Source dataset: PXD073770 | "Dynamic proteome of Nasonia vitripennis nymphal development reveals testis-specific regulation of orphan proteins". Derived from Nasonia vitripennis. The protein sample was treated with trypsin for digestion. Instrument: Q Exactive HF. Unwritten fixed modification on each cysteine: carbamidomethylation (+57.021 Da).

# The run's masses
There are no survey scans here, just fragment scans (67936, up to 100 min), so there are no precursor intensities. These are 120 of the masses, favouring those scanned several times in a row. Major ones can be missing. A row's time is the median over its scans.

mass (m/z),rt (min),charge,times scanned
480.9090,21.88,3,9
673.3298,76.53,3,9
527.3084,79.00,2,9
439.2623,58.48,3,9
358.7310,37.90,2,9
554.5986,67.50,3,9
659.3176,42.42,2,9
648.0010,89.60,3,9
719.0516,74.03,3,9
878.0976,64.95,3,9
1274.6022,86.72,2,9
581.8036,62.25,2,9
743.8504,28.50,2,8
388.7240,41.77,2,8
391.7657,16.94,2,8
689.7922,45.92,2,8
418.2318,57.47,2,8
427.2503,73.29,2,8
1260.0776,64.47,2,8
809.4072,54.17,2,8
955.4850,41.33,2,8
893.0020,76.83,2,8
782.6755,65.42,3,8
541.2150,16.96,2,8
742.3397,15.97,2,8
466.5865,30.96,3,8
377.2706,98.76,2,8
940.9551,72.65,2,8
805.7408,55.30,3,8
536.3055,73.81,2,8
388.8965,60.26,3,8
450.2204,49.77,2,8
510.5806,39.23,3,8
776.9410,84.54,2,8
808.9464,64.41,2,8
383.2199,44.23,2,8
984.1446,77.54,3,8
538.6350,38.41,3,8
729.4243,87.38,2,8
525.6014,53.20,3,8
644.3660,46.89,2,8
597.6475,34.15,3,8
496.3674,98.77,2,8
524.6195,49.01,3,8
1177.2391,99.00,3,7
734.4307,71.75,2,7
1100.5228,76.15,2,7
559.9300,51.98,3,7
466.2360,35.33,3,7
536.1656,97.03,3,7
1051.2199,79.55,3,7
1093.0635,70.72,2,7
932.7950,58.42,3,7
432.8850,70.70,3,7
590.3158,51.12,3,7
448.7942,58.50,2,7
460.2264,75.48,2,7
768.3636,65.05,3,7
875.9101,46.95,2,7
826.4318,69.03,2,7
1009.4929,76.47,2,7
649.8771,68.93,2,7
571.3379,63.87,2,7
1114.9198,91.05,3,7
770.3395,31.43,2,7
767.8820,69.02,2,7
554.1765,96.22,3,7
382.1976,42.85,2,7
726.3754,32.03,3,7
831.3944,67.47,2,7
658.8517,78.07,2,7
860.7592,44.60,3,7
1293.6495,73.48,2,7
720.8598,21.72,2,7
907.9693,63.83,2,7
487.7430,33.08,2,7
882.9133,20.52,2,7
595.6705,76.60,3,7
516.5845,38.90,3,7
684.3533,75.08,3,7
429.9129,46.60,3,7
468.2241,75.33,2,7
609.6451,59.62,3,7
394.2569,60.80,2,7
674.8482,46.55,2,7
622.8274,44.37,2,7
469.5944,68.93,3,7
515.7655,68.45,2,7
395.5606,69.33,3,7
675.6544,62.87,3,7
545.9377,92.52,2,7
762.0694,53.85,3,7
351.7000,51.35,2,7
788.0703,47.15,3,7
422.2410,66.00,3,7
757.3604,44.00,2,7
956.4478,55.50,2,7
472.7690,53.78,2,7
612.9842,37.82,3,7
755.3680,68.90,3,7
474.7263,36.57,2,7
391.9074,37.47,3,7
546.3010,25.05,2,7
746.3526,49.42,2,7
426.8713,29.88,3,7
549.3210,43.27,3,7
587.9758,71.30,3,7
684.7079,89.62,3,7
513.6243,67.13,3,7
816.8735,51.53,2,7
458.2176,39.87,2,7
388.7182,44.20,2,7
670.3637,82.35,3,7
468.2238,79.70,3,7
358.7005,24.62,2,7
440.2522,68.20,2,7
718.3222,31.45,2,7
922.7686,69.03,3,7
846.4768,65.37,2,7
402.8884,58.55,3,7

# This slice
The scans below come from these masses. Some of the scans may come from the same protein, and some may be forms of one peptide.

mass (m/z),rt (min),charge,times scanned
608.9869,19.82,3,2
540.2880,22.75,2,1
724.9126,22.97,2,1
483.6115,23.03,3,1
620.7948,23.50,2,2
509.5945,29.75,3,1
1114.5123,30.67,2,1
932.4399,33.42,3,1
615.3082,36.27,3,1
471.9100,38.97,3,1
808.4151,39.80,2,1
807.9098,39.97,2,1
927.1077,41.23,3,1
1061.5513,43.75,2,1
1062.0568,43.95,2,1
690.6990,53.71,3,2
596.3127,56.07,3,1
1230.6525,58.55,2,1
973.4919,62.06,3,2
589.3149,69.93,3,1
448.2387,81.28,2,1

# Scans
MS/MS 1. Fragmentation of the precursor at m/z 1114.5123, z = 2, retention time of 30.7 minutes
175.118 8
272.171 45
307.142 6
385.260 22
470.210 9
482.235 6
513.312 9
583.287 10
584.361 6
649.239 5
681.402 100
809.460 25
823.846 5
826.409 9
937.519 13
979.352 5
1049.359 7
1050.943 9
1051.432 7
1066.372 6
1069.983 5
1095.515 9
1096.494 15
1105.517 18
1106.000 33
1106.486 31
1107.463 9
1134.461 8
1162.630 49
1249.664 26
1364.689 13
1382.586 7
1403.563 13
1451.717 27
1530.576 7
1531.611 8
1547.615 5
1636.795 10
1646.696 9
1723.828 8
Fragment assignments:
y(6)	681.402
y(10)	1162.630
y(2)	272.171
precursor-NH3^2	1106.000
y(13)	1451.717
y(11)	1249.664
y(7)	809.460
y(12)	1364.689
y(8)	937.519
y(15)	1636.795
y(4)	513.312
y(1)	175.118
y(16)	1723.828
b(15)-NH3	1530.576
b(11)-NH3	1049.359
internal PQQQ	482.235
b(10)	979.352
b(15)	1547.615
b(7)	649.239
Peptide call: QDSSSSGQSDSPQQQPAQLPR
Confidence in the match: almost certain, 99%
Another precursor seems to contribute: RLDSVNCCEGPDKDIYCK (2+, m/z 1115.00): y(2) 307.142, y(4) 583.287, y(6) 826.409, y(9) 1095.515, b(9) 1134.461, b(12) 1403.563

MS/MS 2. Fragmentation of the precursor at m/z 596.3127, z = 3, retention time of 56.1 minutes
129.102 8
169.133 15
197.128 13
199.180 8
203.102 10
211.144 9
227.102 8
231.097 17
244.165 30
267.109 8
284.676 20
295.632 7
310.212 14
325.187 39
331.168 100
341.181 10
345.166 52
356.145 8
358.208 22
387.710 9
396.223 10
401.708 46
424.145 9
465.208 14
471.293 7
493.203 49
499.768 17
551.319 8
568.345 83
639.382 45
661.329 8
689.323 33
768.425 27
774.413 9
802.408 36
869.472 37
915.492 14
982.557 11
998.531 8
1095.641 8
Fragment assignments: none made
Peptide call: no reliable match

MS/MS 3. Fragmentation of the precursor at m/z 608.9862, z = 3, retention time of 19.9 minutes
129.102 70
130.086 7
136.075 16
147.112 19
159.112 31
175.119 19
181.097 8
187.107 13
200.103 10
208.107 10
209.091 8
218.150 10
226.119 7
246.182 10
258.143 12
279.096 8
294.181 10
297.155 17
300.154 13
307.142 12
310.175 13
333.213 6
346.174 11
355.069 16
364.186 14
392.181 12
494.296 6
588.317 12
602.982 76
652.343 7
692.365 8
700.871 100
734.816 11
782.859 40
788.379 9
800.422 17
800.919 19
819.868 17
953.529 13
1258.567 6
Fragment assignments:
y(11)^2	700.871
precursor-H2O^3	602.982
y(1)	175.119
y(13)^2+i	800.919
y(13)^2	800.422
b(3)	297.155
imm. Y	136.075
y(9)^2	588.317
internal AQ	200.103
b(2)-H2O	208.107
y(11)-NH3^2	692.365
b(2)-NH3	209.091
y(10)^2	652.343
b(2)	226.119
Peptide call: QPAQPQYQQQTRPVR
Confidence in the match: highly likely, 90%

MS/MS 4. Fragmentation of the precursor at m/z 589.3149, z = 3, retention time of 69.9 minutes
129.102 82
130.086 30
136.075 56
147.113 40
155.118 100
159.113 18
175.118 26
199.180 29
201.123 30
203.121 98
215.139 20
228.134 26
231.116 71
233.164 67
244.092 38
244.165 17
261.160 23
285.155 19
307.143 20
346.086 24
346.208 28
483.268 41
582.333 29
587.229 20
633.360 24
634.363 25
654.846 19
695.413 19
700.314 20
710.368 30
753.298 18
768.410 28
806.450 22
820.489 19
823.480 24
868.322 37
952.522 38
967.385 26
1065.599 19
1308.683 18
Fragment assignments:
a(2)	203.121
y(1)-H2O	129.102
b(2)	231.116
y(5)	483.268
y(1)	147.113
internal QD	244.092
y(9)	952.522
y(2)-NH3	201.123
y(13)-NH3^2	710.368
y(1)-NH3	130.086
y(6)	582.333
y(4)	346.208
y(14)^2	768.410
internal VQ	228.134
y(8)	823.480
y(8)-NH3	806.450
y(10)	1065.599
y(7)	695.413
y(12)^2	654.846
y(12)	1308.683
Peptide call: VMVQDQLEQLVHGAAK
Confidence in the match: almost certain, 99%

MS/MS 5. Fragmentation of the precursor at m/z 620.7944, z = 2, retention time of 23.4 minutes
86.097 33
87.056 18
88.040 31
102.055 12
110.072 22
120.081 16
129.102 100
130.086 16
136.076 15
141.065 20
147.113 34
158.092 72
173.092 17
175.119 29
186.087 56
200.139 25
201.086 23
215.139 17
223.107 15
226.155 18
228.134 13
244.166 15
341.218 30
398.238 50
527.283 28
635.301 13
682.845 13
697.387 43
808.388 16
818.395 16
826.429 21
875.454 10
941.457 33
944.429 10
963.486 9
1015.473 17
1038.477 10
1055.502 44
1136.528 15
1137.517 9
Fragment assignments:
y(1)-H2O	129.102
a(2)	158.092
b(2)	186.087
y(4)	398.238
y(10)	1055.502
y(7)	697.387
y(1)	147.113
y(9)	941.457
imm. L/I	86.097
imm. D	88.040
y(3)	341.218
y(5)	527.283
y(8)	826.429
a(1)	87.056
y(2)-H2O	226.155
y(1)-NH3	130.086
y(2)	244.166
imm. E	102.055
y(10)-NH3	1038.477
Peptide call: NANDEGIEGPPK
Confidence in the match: almost certain, 99%

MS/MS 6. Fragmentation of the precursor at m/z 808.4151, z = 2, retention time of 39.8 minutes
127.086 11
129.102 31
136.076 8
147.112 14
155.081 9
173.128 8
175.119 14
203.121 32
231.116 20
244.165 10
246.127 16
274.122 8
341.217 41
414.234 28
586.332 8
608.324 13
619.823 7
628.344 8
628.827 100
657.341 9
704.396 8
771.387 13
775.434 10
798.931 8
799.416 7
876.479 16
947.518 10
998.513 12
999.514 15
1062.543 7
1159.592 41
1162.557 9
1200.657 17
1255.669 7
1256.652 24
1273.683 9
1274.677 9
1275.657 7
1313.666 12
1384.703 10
Fragment assignments:
y(13)^2	628.827
y(12)	1159.592
a(2)	203.121
y(1)-H2O	129.102
y(13)	1256.652
b(2)	231.116
y(9)	876.479
y(1)	147.112
y(14)	1313.666
internal GP-CO	127.086
y(10)	947.518
y(8)	775.434
y(15)	1384.703
y(14)^2	657.341
internal GP	155.081
y(7)	704.396
y(11)	1062.543
y(13)-H2O^2	619.823
Peptide call: MVAGPPDATATANATVK at M+1
Confidence in the match: almost certain, 99%

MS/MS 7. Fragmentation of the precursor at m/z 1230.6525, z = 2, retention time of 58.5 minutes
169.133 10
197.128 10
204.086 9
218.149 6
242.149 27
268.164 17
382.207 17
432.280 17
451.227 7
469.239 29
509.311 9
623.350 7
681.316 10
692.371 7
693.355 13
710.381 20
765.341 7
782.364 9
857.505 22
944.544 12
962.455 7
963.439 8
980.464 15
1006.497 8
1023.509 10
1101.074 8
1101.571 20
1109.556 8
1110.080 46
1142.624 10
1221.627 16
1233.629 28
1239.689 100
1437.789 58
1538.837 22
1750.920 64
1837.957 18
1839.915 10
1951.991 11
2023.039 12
Fragment assignments:
y(12)	1239.689
y(17)	1750.920
y(14)	1437.789
y(22)^2	1110.080
internal PVANS	469.239
b(2)	242.149
y(8)	857.505
y(15)	1538.837
b(7)	710.381
y(22)-NH3^2	1101.571
y(18)	1837.957
internal PVAN	382.207
y(4)	432.280
internal PVA	268.164
b(7)-NH3	693.355
y(9)	944.544
y(20)	2023.039
y(19)	1951.991
b(10)	1023.509
internal PV	197.128
internal PV-CO	169.133
b(5)	509.311
y(22)-H2O^2	1101.074
b(6)	623.350
b(7)-H2O	692.371
y(2)	218.149
Peptide call: IQPVANSPDTPTPPTSPTQVTLAK
Confidence in the match: almost certain, 99%

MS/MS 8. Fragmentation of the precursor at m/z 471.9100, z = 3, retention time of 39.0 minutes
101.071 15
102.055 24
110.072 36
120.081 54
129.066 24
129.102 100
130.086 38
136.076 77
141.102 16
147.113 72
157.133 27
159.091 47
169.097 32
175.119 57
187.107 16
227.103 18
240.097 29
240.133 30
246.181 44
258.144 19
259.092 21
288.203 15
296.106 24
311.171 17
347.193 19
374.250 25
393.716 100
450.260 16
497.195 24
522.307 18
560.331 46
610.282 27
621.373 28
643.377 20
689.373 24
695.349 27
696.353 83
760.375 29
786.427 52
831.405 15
Fragment assignments:
y(6)^2	393.716
y(1)	175.119
y(6)	786.427
imm. W	159.091
y(4)	560.331
b(2)-NH3	240.097
b(5)-H2O	610.282
y(3)	374.250
b(4)-H2O	497.195
imm. E	102.055
y(5)	689.373
y(7)^2	450.260
a(1)	101.071
Peptide call: QQEELPEWAKR
Confidence in the match: almost certain, 99%

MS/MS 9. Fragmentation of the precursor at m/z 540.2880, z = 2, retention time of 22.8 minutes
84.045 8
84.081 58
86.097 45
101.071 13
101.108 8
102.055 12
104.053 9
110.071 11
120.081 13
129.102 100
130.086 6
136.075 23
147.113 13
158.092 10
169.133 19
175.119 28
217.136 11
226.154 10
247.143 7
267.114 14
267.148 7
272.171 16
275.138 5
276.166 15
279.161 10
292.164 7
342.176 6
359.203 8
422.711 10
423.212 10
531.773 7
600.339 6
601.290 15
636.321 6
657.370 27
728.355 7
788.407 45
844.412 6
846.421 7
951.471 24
Fragment assignments:
imm. K-NH3	84.081
imm. L/I	86.097
y(8)	788.407
y(1)	175.119
y(7)	657.370
y(9)	951.471
imm. Y	136.075
y(5)^2	272.171
b(3)	423.212
y(1)-NH3	158.092
imm. M	104.053
a(1)	101.108
y(3)	359.203
precursor-NH3^2	531.773
b(2)	292.164
y(3)-NH3	342.176
y(6)	600.339
b(2)-NH3	275.138
Peptide call: KYMGGAIPSR
Confidence in the match: almost certain, 99%

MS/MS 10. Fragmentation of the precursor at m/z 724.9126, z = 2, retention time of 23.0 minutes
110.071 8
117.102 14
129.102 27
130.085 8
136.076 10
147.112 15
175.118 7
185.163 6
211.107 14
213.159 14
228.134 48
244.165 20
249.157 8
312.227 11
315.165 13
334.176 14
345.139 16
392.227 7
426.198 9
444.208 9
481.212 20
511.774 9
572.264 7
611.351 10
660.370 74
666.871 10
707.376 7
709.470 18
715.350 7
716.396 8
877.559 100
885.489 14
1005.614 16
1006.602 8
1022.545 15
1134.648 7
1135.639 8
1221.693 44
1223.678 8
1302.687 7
Fragment assignments:
y(8)	877.559
b(2)	228.134
y(11)	1221.693
y(1)-H2O	129.102
y(6)	709.470
y(9)	1005.614
internal QSE	345.139
y(1)	147.112
internal LV	213.159
b(2)-NH3	211.107
b(3)	315.165
y(12)-NH3^2	666.871
y(11)^2	611.351
b(4)-H2O	426.198
b(4)	444.208
y(1)-NH3	130.085
precursor-NH3^2	716.396
b(5)	572.264
internal LV-CO	185.163
Peptide call: VQSEQPAPRPLVK
Confidence in the match: almost certain, 99%

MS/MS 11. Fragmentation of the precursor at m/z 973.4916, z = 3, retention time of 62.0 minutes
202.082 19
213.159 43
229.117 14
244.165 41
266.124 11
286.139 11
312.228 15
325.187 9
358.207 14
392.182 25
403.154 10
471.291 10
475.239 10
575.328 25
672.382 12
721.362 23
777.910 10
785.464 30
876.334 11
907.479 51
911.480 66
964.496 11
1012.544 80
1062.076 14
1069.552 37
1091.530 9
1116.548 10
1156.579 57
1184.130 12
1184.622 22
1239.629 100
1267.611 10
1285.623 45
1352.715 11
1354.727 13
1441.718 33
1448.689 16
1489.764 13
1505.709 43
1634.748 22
Fragment assignments:
y(11)	1239.629
y(18)^2	1012.544
y(16)^2	907.479
y(2)	244.165
internal PVQHI	575.328
b(2)	202.082
y(19)^2	1062.076
y(13)	1489.764
internal PIPVQH	672.382
b(8)-NH3	876.334
y(12)	1352.715
b(4)	403.154
internal PVQ	325.187
Peptide call: NSNSFDEVPIPVQHIPASQQQVQEPK at M+2
Confidence in the match: highly likely, 90%

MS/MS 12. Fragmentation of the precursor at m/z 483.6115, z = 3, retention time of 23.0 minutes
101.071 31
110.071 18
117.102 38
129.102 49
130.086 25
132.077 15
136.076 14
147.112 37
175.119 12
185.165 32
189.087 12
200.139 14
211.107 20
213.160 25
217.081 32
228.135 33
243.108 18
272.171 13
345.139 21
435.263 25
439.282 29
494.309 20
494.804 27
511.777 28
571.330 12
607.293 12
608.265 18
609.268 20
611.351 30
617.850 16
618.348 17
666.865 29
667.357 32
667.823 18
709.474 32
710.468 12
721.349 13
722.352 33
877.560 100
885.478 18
Same neutral mass as scan 10, at another charge and at about the same time. Shared peaks include scan 10's b(2), y(1), y(6), y(8) and y(11)^2.
Fragment assignments:
y(8)	877.560
y(1)-H2O	129.102
y(1)	147.112
b(7)-H2O	722.352
b(2)	228.135
y(6)	709.474
internal LV-CO	185.165
internal SE	217.081
imm. Q	101.071
y(11)^2	611.351
y(12)-NH3^2	666.865
y(8)^2	439.282
y(9)-NH3^2	494.804
y(1)-NH3	130.086
internal LV	213.160
internal QSE	345.139
b(2)-NH3	211.107
a(2)	200.139
internal SE-CO	189.087
Peptide call: VQSEQPAPRPLVK
Confidence in the match: highly likely, 90%

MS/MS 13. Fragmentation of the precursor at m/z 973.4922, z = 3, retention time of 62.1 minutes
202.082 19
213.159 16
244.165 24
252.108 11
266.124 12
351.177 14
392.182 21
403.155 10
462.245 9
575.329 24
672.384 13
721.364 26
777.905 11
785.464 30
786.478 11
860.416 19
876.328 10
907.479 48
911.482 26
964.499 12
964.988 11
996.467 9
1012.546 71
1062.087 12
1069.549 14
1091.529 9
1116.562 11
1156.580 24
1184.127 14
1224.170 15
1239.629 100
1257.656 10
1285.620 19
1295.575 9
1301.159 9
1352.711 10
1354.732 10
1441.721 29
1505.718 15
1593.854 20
Fragment assignments:
y(11)	1239.629
y(18)^2	1012.546
y(16)^2	907.479
y(2)	244.165
internal PVQHI	575.329
b(2)	202.082
y(21)^2	1184.127
internal PIPVQH	672.384
internal QH	266.124
y(19)^2	1062.087
b(8)-NH3	876.328
y(12)	1352.711
b(4)	403.155
y(22)^2	1257.656
internal PVQH	462.245
y(23)^2	1301.159
Peptide call: NSNSFDEVPIPVQHIPASQQQVQEPK at M+2
Confidence in the match: highly likely, 90%

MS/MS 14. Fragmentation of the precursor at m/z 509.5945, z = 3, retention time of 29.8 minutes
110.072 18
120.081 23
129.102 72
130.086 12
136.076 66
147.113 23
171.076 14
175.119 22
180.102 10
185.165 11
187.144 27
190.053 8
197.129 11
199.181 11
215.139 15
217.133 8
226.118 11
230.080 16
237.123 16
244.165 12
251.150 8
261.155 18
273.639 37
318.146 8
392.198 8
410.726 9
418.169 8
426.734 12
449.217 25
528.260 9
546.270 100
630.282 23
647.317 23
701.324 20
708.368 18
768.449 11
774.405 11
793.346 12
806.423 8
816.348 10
Fragment assignments:
y(6)	546.270
y(1)-H2O	129.102
imm. Y	136.076
y(6)^2	273.639
y(5)	449.217
y(7)	647.317
y(1)	147.113
imm. F	120.081
y(3)	261.155
y(1)-NH3	130.086
b(2)-H2O	226.118
y(4)	392.198
Peptide call: DKKPFTYTPGMGGK
Confidence in the match: highly likely, 90%

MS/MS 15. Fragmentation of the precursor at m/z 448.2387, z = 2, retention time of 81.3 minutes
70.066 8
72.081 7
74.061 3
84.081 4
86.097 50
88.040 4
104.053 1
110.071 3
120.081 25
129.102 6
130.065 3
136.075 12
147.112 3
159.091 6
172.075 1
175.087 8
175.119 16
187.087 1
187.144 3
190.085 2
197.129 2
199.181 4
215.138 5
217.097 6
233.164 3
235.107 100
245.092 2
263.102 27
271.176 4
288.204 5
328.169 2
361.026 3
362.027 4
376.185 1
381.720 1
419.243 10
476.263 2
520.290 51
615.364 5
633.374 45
Fragment assignments:
a(2)	235.107
y(4)	520.290
imm. L/I	86.097
y(5)	633.374
b(2)	263.102
imm. F	120.081
y(1)	175.119
y(3)	419.243
y(2)	288.204
internal LT	215.138
y(5)-H2O	615.364
y(2)-NH3	271.176
a(1)	88.040
internal LT-CO	187.144
imm. T	74.061
b(2)-H2O	245.092
internal LT-H2O	197.129
b(3)	376.185
y(6)-H2O^2	381.720
imm. M	104.053
Peptide call: DFLTMLR
Confidence in the match: almost certain, 99%

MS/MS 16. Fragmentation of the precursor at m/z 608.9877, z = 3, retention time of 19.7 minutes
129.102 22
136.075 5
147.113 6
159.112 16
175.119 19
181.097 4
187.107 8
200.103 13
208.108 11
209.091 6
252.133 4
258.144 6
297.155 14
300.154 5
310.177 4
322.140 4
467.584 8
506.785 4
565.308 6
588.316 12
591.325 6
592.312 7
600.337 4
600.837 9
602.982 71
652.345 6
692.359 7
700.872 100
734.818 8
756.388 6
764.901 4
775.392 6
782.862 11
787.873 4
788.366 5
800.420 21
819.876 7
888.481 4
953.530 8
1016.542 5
Same precursor as scan 3 and at about the same time. The peaks in common include that scan's b(3), y(1), y(9)^2, y(10)^2, y(11)^2 and y(13)^2.
Fragment assignments:
y(11)^2	700.872
precursor-H2O^3	602.982
y(13)^2	800.420
y(1)	175.119
b(3)	297.155
internal AQ	200.103
y(9)^2	588.316
b(2)-H2O	208.108
y(11)-NH3^2	692.359
y(12)-NH3^2	756.388
b(2)-NH3	209.091
y(10)^2	652.345
imm. Y	136.075
y(8)^2	506.785
y(12)^2	764.901
Peptide call: QPAQPQYQQQTRPVR
Confidence in the match: almost certain, 99%

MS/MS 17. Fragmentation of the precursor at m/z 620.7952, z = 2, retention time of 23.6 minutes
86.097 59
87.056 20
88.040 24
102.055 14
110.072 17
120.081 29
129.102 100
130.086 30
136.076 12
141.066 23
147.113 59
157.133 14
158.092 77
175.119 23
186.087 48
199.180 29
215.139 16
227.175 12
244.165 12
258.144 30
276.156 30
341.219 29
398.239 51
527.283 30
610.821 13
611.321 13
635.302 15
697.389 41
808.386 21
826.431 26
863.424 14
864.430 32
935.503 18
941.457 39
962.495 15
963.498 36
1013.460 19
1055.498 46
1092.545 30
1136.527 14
Same precursor as scan 5 and at about the same time. Shared peaks include that scan's y(2), y(3), y(4), y(5), y(7), y(8), y(9) and y(10).
Fragment assignments:
y(1)-H2O	129.102
a(2)	158.092
y(1)	147.113
imm. L/I	86.097
y(4)	398.239
b(2)	186.087
y(10)	1055.498
y(7)	697.389
y(9)	941.457
y(5)	527.283
y(1)-NH3	130.086
y(3)	341.219
y(8)	826.431
imm. D	88.040
a(1)	87.056
imm. E	102.055
y(2)	244.165
Peptide call: NANDEGIEGPPK
Confidence in the match: almost certain, 99%

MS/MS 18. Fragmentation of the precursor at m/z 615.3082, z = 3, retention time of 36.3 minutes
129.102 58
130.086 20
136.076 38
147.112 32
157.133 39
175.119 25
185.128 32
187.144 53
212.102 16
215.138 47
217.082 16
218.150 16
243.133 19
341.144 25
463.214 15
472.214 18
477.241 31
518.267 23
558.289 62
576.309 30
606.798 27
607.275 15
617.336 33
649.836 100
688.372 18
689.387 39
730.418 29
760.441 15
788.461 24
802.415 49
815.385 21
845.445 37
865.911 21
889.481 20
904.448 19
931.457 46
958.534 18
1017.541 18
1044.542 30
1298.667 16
Fragment assignments:
y(11)^2	649.836
y(1)-H2O	129.102
a(2)	187.144
b(2)	215.138
y(7)	845.445
y(1)	147.112
y(6)	730.418
internal PDQ	341.144
y(14)^2	815.385
y(15)^2	865.911
y(1)-NH3	130.086
y(8)	958.534
y(11)	1298.667
Peptide call: ITDTDPDQIDGEQLRK
Confidence in the match: highly likely, 90%
Another precursor seems to contribute: AIIENAVQTGGR (2+, m/z 614.83): y(1) 175.119, b(2) 185.128, y(5) 518.267, y(6) 617.336, y(7) 688.372, y(8) 802.415, y(9) 931.457, y(10) 1044.542

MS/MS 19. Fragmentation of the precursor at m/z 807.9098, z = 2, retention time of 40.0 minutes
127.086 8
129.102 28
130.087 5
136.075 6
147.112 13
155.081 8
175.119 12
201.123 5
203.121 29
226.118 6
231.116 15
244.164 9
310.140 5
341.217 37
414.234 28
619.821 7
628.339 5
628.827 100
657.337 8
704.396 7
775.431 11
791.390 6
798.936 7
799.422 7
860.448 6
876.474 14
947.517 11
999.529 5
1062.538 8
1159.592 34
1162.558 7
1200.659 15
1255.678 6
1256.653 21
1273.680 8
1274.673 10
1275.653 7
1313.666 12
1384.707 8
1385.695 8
Fragment assignments:
y(13)^2	628.827
y(12)	1159.592
a(2)	203.121
y(1)-H2O	129.102
y(13)	1256.653
b(2)	231.116
y(9)	876.474
y(1)	147.112
y(14)	1313.666
y(8)	775.431
y(10)	947.517
internal GP-CO	127.086
y(11)	1062.538
y(15)	1384.707
internal GP	155.081
y(14)^2	657.337
y(7)	704.396
y(13)-H2O^2	619.821
internal AGP	226.118
internal PPD	310.140
y(1)-NH3	130.087
internal TV	201.123
Peptide call: MVAGPPDATATANATVK
Confidence in the match: almost certain, 99%
Another precursor seems to contribute: KGLDPEALTGKYPPK (2+, m/z 807.45): y(2) 244.164, y(3) 341.217, b(4) 414.234, y(11) 1200.659, b(12) 1273.680

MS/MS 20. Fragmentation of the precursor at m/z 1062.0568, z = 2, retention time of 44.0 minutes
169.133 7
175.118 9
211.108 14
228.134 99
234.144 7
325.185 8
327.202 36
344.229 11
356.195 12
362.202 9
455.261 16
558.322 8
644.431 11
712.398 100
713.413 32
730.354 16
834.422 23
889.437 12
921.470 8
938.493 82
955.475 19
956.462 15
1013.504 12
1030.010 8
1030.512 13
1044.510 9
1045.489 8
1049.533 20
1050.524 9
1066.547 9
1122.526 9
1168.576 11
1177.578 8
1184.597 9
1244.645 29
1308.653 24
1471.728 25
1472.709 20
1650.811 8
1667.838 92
Fragment assignments:
y(7)	712.398
b(2)	228.134
y(15)	1667.838
y(9)	938.493
b(3)	327.202
y(13)	1471.728
y(12)	1308.653
y(15)^2	834.422
y(10)-NH3	1049.533
internal PVYNQQ	730.354
b(4)	455.261
b(2)-NH3	211.108
internal QVQ	356.195
y(10)	1066.547
y(3)	362.202
b(10)	1184.597
y(15)-NH3	1650.811
y(5)	558.322
internal VQP	325.185
y(9)-NH3	921.470
y(11)-NH3	1177.578
y(2)	234.144
Peptide call: VQVQPVYNQQPEPGPVQSK at M+1
Confidence in the match: almost certain, 99%

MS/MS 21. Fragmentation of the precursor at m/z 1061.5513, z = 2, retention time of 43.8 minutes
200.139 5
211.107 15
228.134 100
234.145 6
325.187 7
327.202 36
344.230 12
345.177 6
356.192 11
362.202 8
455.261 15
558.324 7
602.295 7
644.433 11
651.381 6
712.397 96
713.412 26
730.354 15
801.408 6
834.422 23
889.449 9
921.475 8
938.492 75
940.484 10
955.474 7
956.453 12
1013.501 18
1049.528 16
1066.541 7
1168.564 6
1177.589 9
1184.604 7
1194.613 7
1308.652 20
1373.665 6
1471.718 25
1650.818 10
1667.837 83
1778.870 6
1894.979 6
Fragment assignments:
b(2)	228.134
y(7)	712.397
y(15)	1667.837
y(9)	938.492
b(3)	327.202
y(13)	1471.718
y(15)^2	834.422
y(12)	1308.652
y(10)-NH3	1049.528
b(4)	455.261
internal PVYNQQ	730.354
b(2)-NH3	211.107
internal QVQ	356.192
y(15)-NH3	1650.818
y(16)-H2O^2	889.449
y(11)-NH3	1177.589
y(3)	362.202
y(9)-NH3	921.475
y(5)	558.324
b(10)	1184.604
internal VQP	325.187
y(10)	1066.541
internal PVYNQ	602.295
y(11)	1194.613
y(16)-NH3	1778.870
y(2)	234.145
y(3)-NH3	345.177
b(6)	651.381
a(2)	200.139
Peptide call: VQVQPVYNQQPEPGPVQSK
Confidence in the match: almost certain, 99%

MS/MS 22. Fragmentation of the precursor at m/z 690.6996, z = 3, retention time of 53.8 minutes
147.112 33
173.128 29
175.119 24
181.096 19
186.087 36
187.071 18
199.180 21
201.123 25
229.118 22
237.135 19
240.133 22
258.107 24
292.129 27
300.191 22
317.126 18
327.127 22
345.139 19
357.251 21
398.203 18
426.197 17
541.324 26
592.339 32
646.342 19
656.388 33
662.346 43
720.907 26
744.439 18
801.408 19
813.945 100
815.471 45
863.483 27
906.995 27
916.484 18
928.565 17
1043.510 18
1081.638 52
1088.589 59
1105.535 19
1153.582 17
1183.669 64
Fragment assignments:
y(14)^2	813.945
y(11)	1183.669
y(12)^2	656.388
y(1)	147.112
y(11)^2	592.339
y(16)^2	906.995
y(15)^2	863.483
y(13)^2	720.907
y(2)-NH3	201.123
b(3)	258.107
internal DL	229.118
b(4)-H2O	327.127
y(6)	646.342
b(4)	345.139
internal GE	187.071
b(5)-H2O	426.197
Peptide call: AGESVWEKPQALKDLEAAK
Confidence in the match: highly likely, 90%

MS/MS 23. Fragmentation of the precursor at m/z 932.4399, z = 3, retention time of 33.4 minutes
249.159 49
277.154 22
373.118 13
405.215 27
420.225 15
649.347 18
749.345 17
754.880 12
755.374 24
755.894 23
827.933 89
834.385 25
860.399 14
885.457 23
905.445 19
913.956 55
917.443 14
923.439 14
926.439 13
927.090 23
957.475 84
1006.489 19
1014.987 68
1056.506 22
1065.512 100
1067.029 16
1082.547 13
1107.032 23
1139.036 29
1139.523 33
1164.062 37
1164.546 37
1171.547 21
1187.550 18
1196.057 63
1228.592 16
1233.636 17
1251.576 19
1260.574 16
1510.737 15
Fragment assignments:
y(21)^2	1065.512
y(16)^2	827.933
y(19)^2	957.475
y(20)^2	1014.987
y(23)^2	1196.057
y(18)^2	913.956
a(2)	249.159
y(22)^2	1139.036
b(3)	405.215
y(14)^2	755.894
y(22)-CH4SO^2	1107.032
y(17)^2	885.457
y(21)-H2O^2	1056.506
b(2)	277.154
y(20)-NH3^2	1006.489
y(18)-NH3^2	905.445
y(24)-NH3^2	1251.576
y(23)-NH3^2	1187.550
y(12)^2	649.347
precursor-H2O^3	926.439
Peptide call: YLQNM(ox)TDSGDGSNVNSTPRPVNSAVR
Confidence in the match: highly likely, 90%

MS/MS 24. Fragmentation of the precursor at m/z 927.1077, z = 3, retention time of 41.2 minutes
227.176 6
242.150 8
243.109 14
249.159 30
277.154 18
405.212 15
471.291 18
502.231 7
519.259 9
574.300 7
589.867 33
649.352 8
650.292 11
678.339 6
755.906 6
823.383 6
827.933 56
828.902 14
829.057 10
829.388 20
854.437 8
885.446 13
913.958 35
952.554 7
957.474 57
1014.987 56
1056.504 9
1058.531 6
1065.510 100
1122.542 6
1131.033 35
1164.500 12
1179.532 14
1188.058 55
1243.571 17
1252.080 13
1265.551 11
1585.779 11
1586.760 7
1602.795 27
Against scan 23, this peptide measures about 16.00 Da lighter. Recurring here: scan 23's y(12)^2, y(14)^2, y(16)^2, y(17)^2, y(18)^2, y(19)^2, y(20)^2 and y(21)^2. Shifted by that mass, divided by the ion's charge: scan 23's y(22)^2 to 1131.033, y(23)^2 to 1188.058.
Fragment assignments:
y(21)^2	1065.510
y(19)^2	957.474
y(16)^2	827.933
y(20)^2	1014.987
y(23)^2	1188.058
y(22)^2	1131.033
y(18)^2	913.958
a(2)	249.159
b(2)	277.154
y(24)-NH3^2	1243.571
b(3)	405.212
y(23)-NH3^2	1179.532
internal QN	243.109
y(17)^2	885.446
y(24)^2	1252.080
b(5)	650.292
y(21)-H2O^2	1056.504
b(4)	519.259
internal LQ	242.150
y(12)^2	649.352
b(4)-NH3	502.231
y(14)^2	755.906
Peptide call: YLQNMTDSGDGSNVNSTPRPVNSAVR
Confidence in the match: highly likely, 90%

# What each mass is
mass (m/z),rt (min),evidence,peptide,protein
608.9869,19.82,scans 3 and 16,QPAQPQYQQQTRPVR,Uncharacterized protein (A0A7M7Q970)
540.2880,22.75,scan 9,KYMGGAIPSR,Uncharacterized protein (A0A7M7Q970)
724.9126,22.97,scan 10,VQSEQPAPRPLVK,Uncharacterized protein (A0A7M7Q970)
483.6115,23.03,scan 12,VQSEQPAPRPLVK,Uncharacterized protein (A0A7M7Q970)
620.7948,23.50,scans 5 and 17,NANDEGIEGPPK,Uncharacterized protein (A0A7M7Q970)
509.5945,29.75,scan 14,DKKPFTYTPGMGGK,Uncharacterized protein (A0A7M7Q970)
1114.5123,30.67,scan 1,QDSSSSGQSDSPQQQPAQLPR,Uncharacterized protein (A0A7M7Q970)
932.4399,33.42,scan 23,YLQNM(ox)TDSGDGSNVNSTPRPVNSAVR,Uncharacterized protein (A0A7M7Q970)
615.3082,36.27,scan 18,ITDTDPDQIDGEQLRK,Uncharacterized protein (A0A7M7Q970)
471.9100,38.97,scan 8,QQEELPEWAKR,Uncharacterized protein (A0A7M7Q970)
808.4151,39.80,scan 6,MVAGPPDATATANATVK at M+1,Transcription elongation regulator 1 (A0A7M7Q6G6)
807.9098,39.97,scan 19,MVAGPPDATATANATVK,Transcription elongation regulator 1 (A0A7M7Q6G6)
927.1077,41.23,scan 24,YLQNMTDSGDGSNVNSTPRPVNSAVR,Uncharacterized protein (A0A7M7Q970)
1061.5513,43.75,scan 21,VQVQPVYNQQPEPGPVQSK,Uncharacterized protein (A0A7M7Q970)
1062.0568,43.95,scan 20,VQVQPVYNQQPEPGPVQSK at M+1,Uncharacterized protein (A0A7M7Q970)
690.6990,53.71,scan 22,AGESVWEKPQALKDLEAAK,Transcription elongation regulator 1 (A0A7M7Q6G6)
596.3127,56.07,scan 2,unknown,-
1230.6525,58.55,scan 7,IQPVANSPDTPTPPTSPTQVTLAK,Uncharacterized protein (A0A7M7Q970)
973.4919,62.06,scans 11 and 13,NSNSFDEVPIPVQHIPASQQQVQEPK at M+2,Uncharacterized protein (A0A7M7Q970)
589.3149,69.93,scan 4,VMVQDQLEQLVHGAAK,Transcription elongation regulator 1 (A0A7M7Q6G6)
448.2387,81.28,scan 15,DFLTMLR,Transcription elongation regulator 1 (A0A7M7Q6G6)

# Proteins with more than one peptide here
- Scans 1, 3, 5, 7, 8, 9, 10, 11, 12, 13, 14, 16, 17, 18, 20, 21, 23 and 24: 12 peptides of Uncharacterized protein (A0A7M7Q970). These scans cover residues 74-87, 105-116, 171-183, 188-211, 223-233, 239-259, 269-283, 382-400, 408-423, 468-493 and 499-534 of its 555 residues.
- Scans 4, 6, 15, 19 and 22: 4 peptides of Transcription elongation regulator 1 (A0A7M7Q6G6). These scans cover residues 275-290, 581-599, 734-750 and 960-966 of its 1485 residues.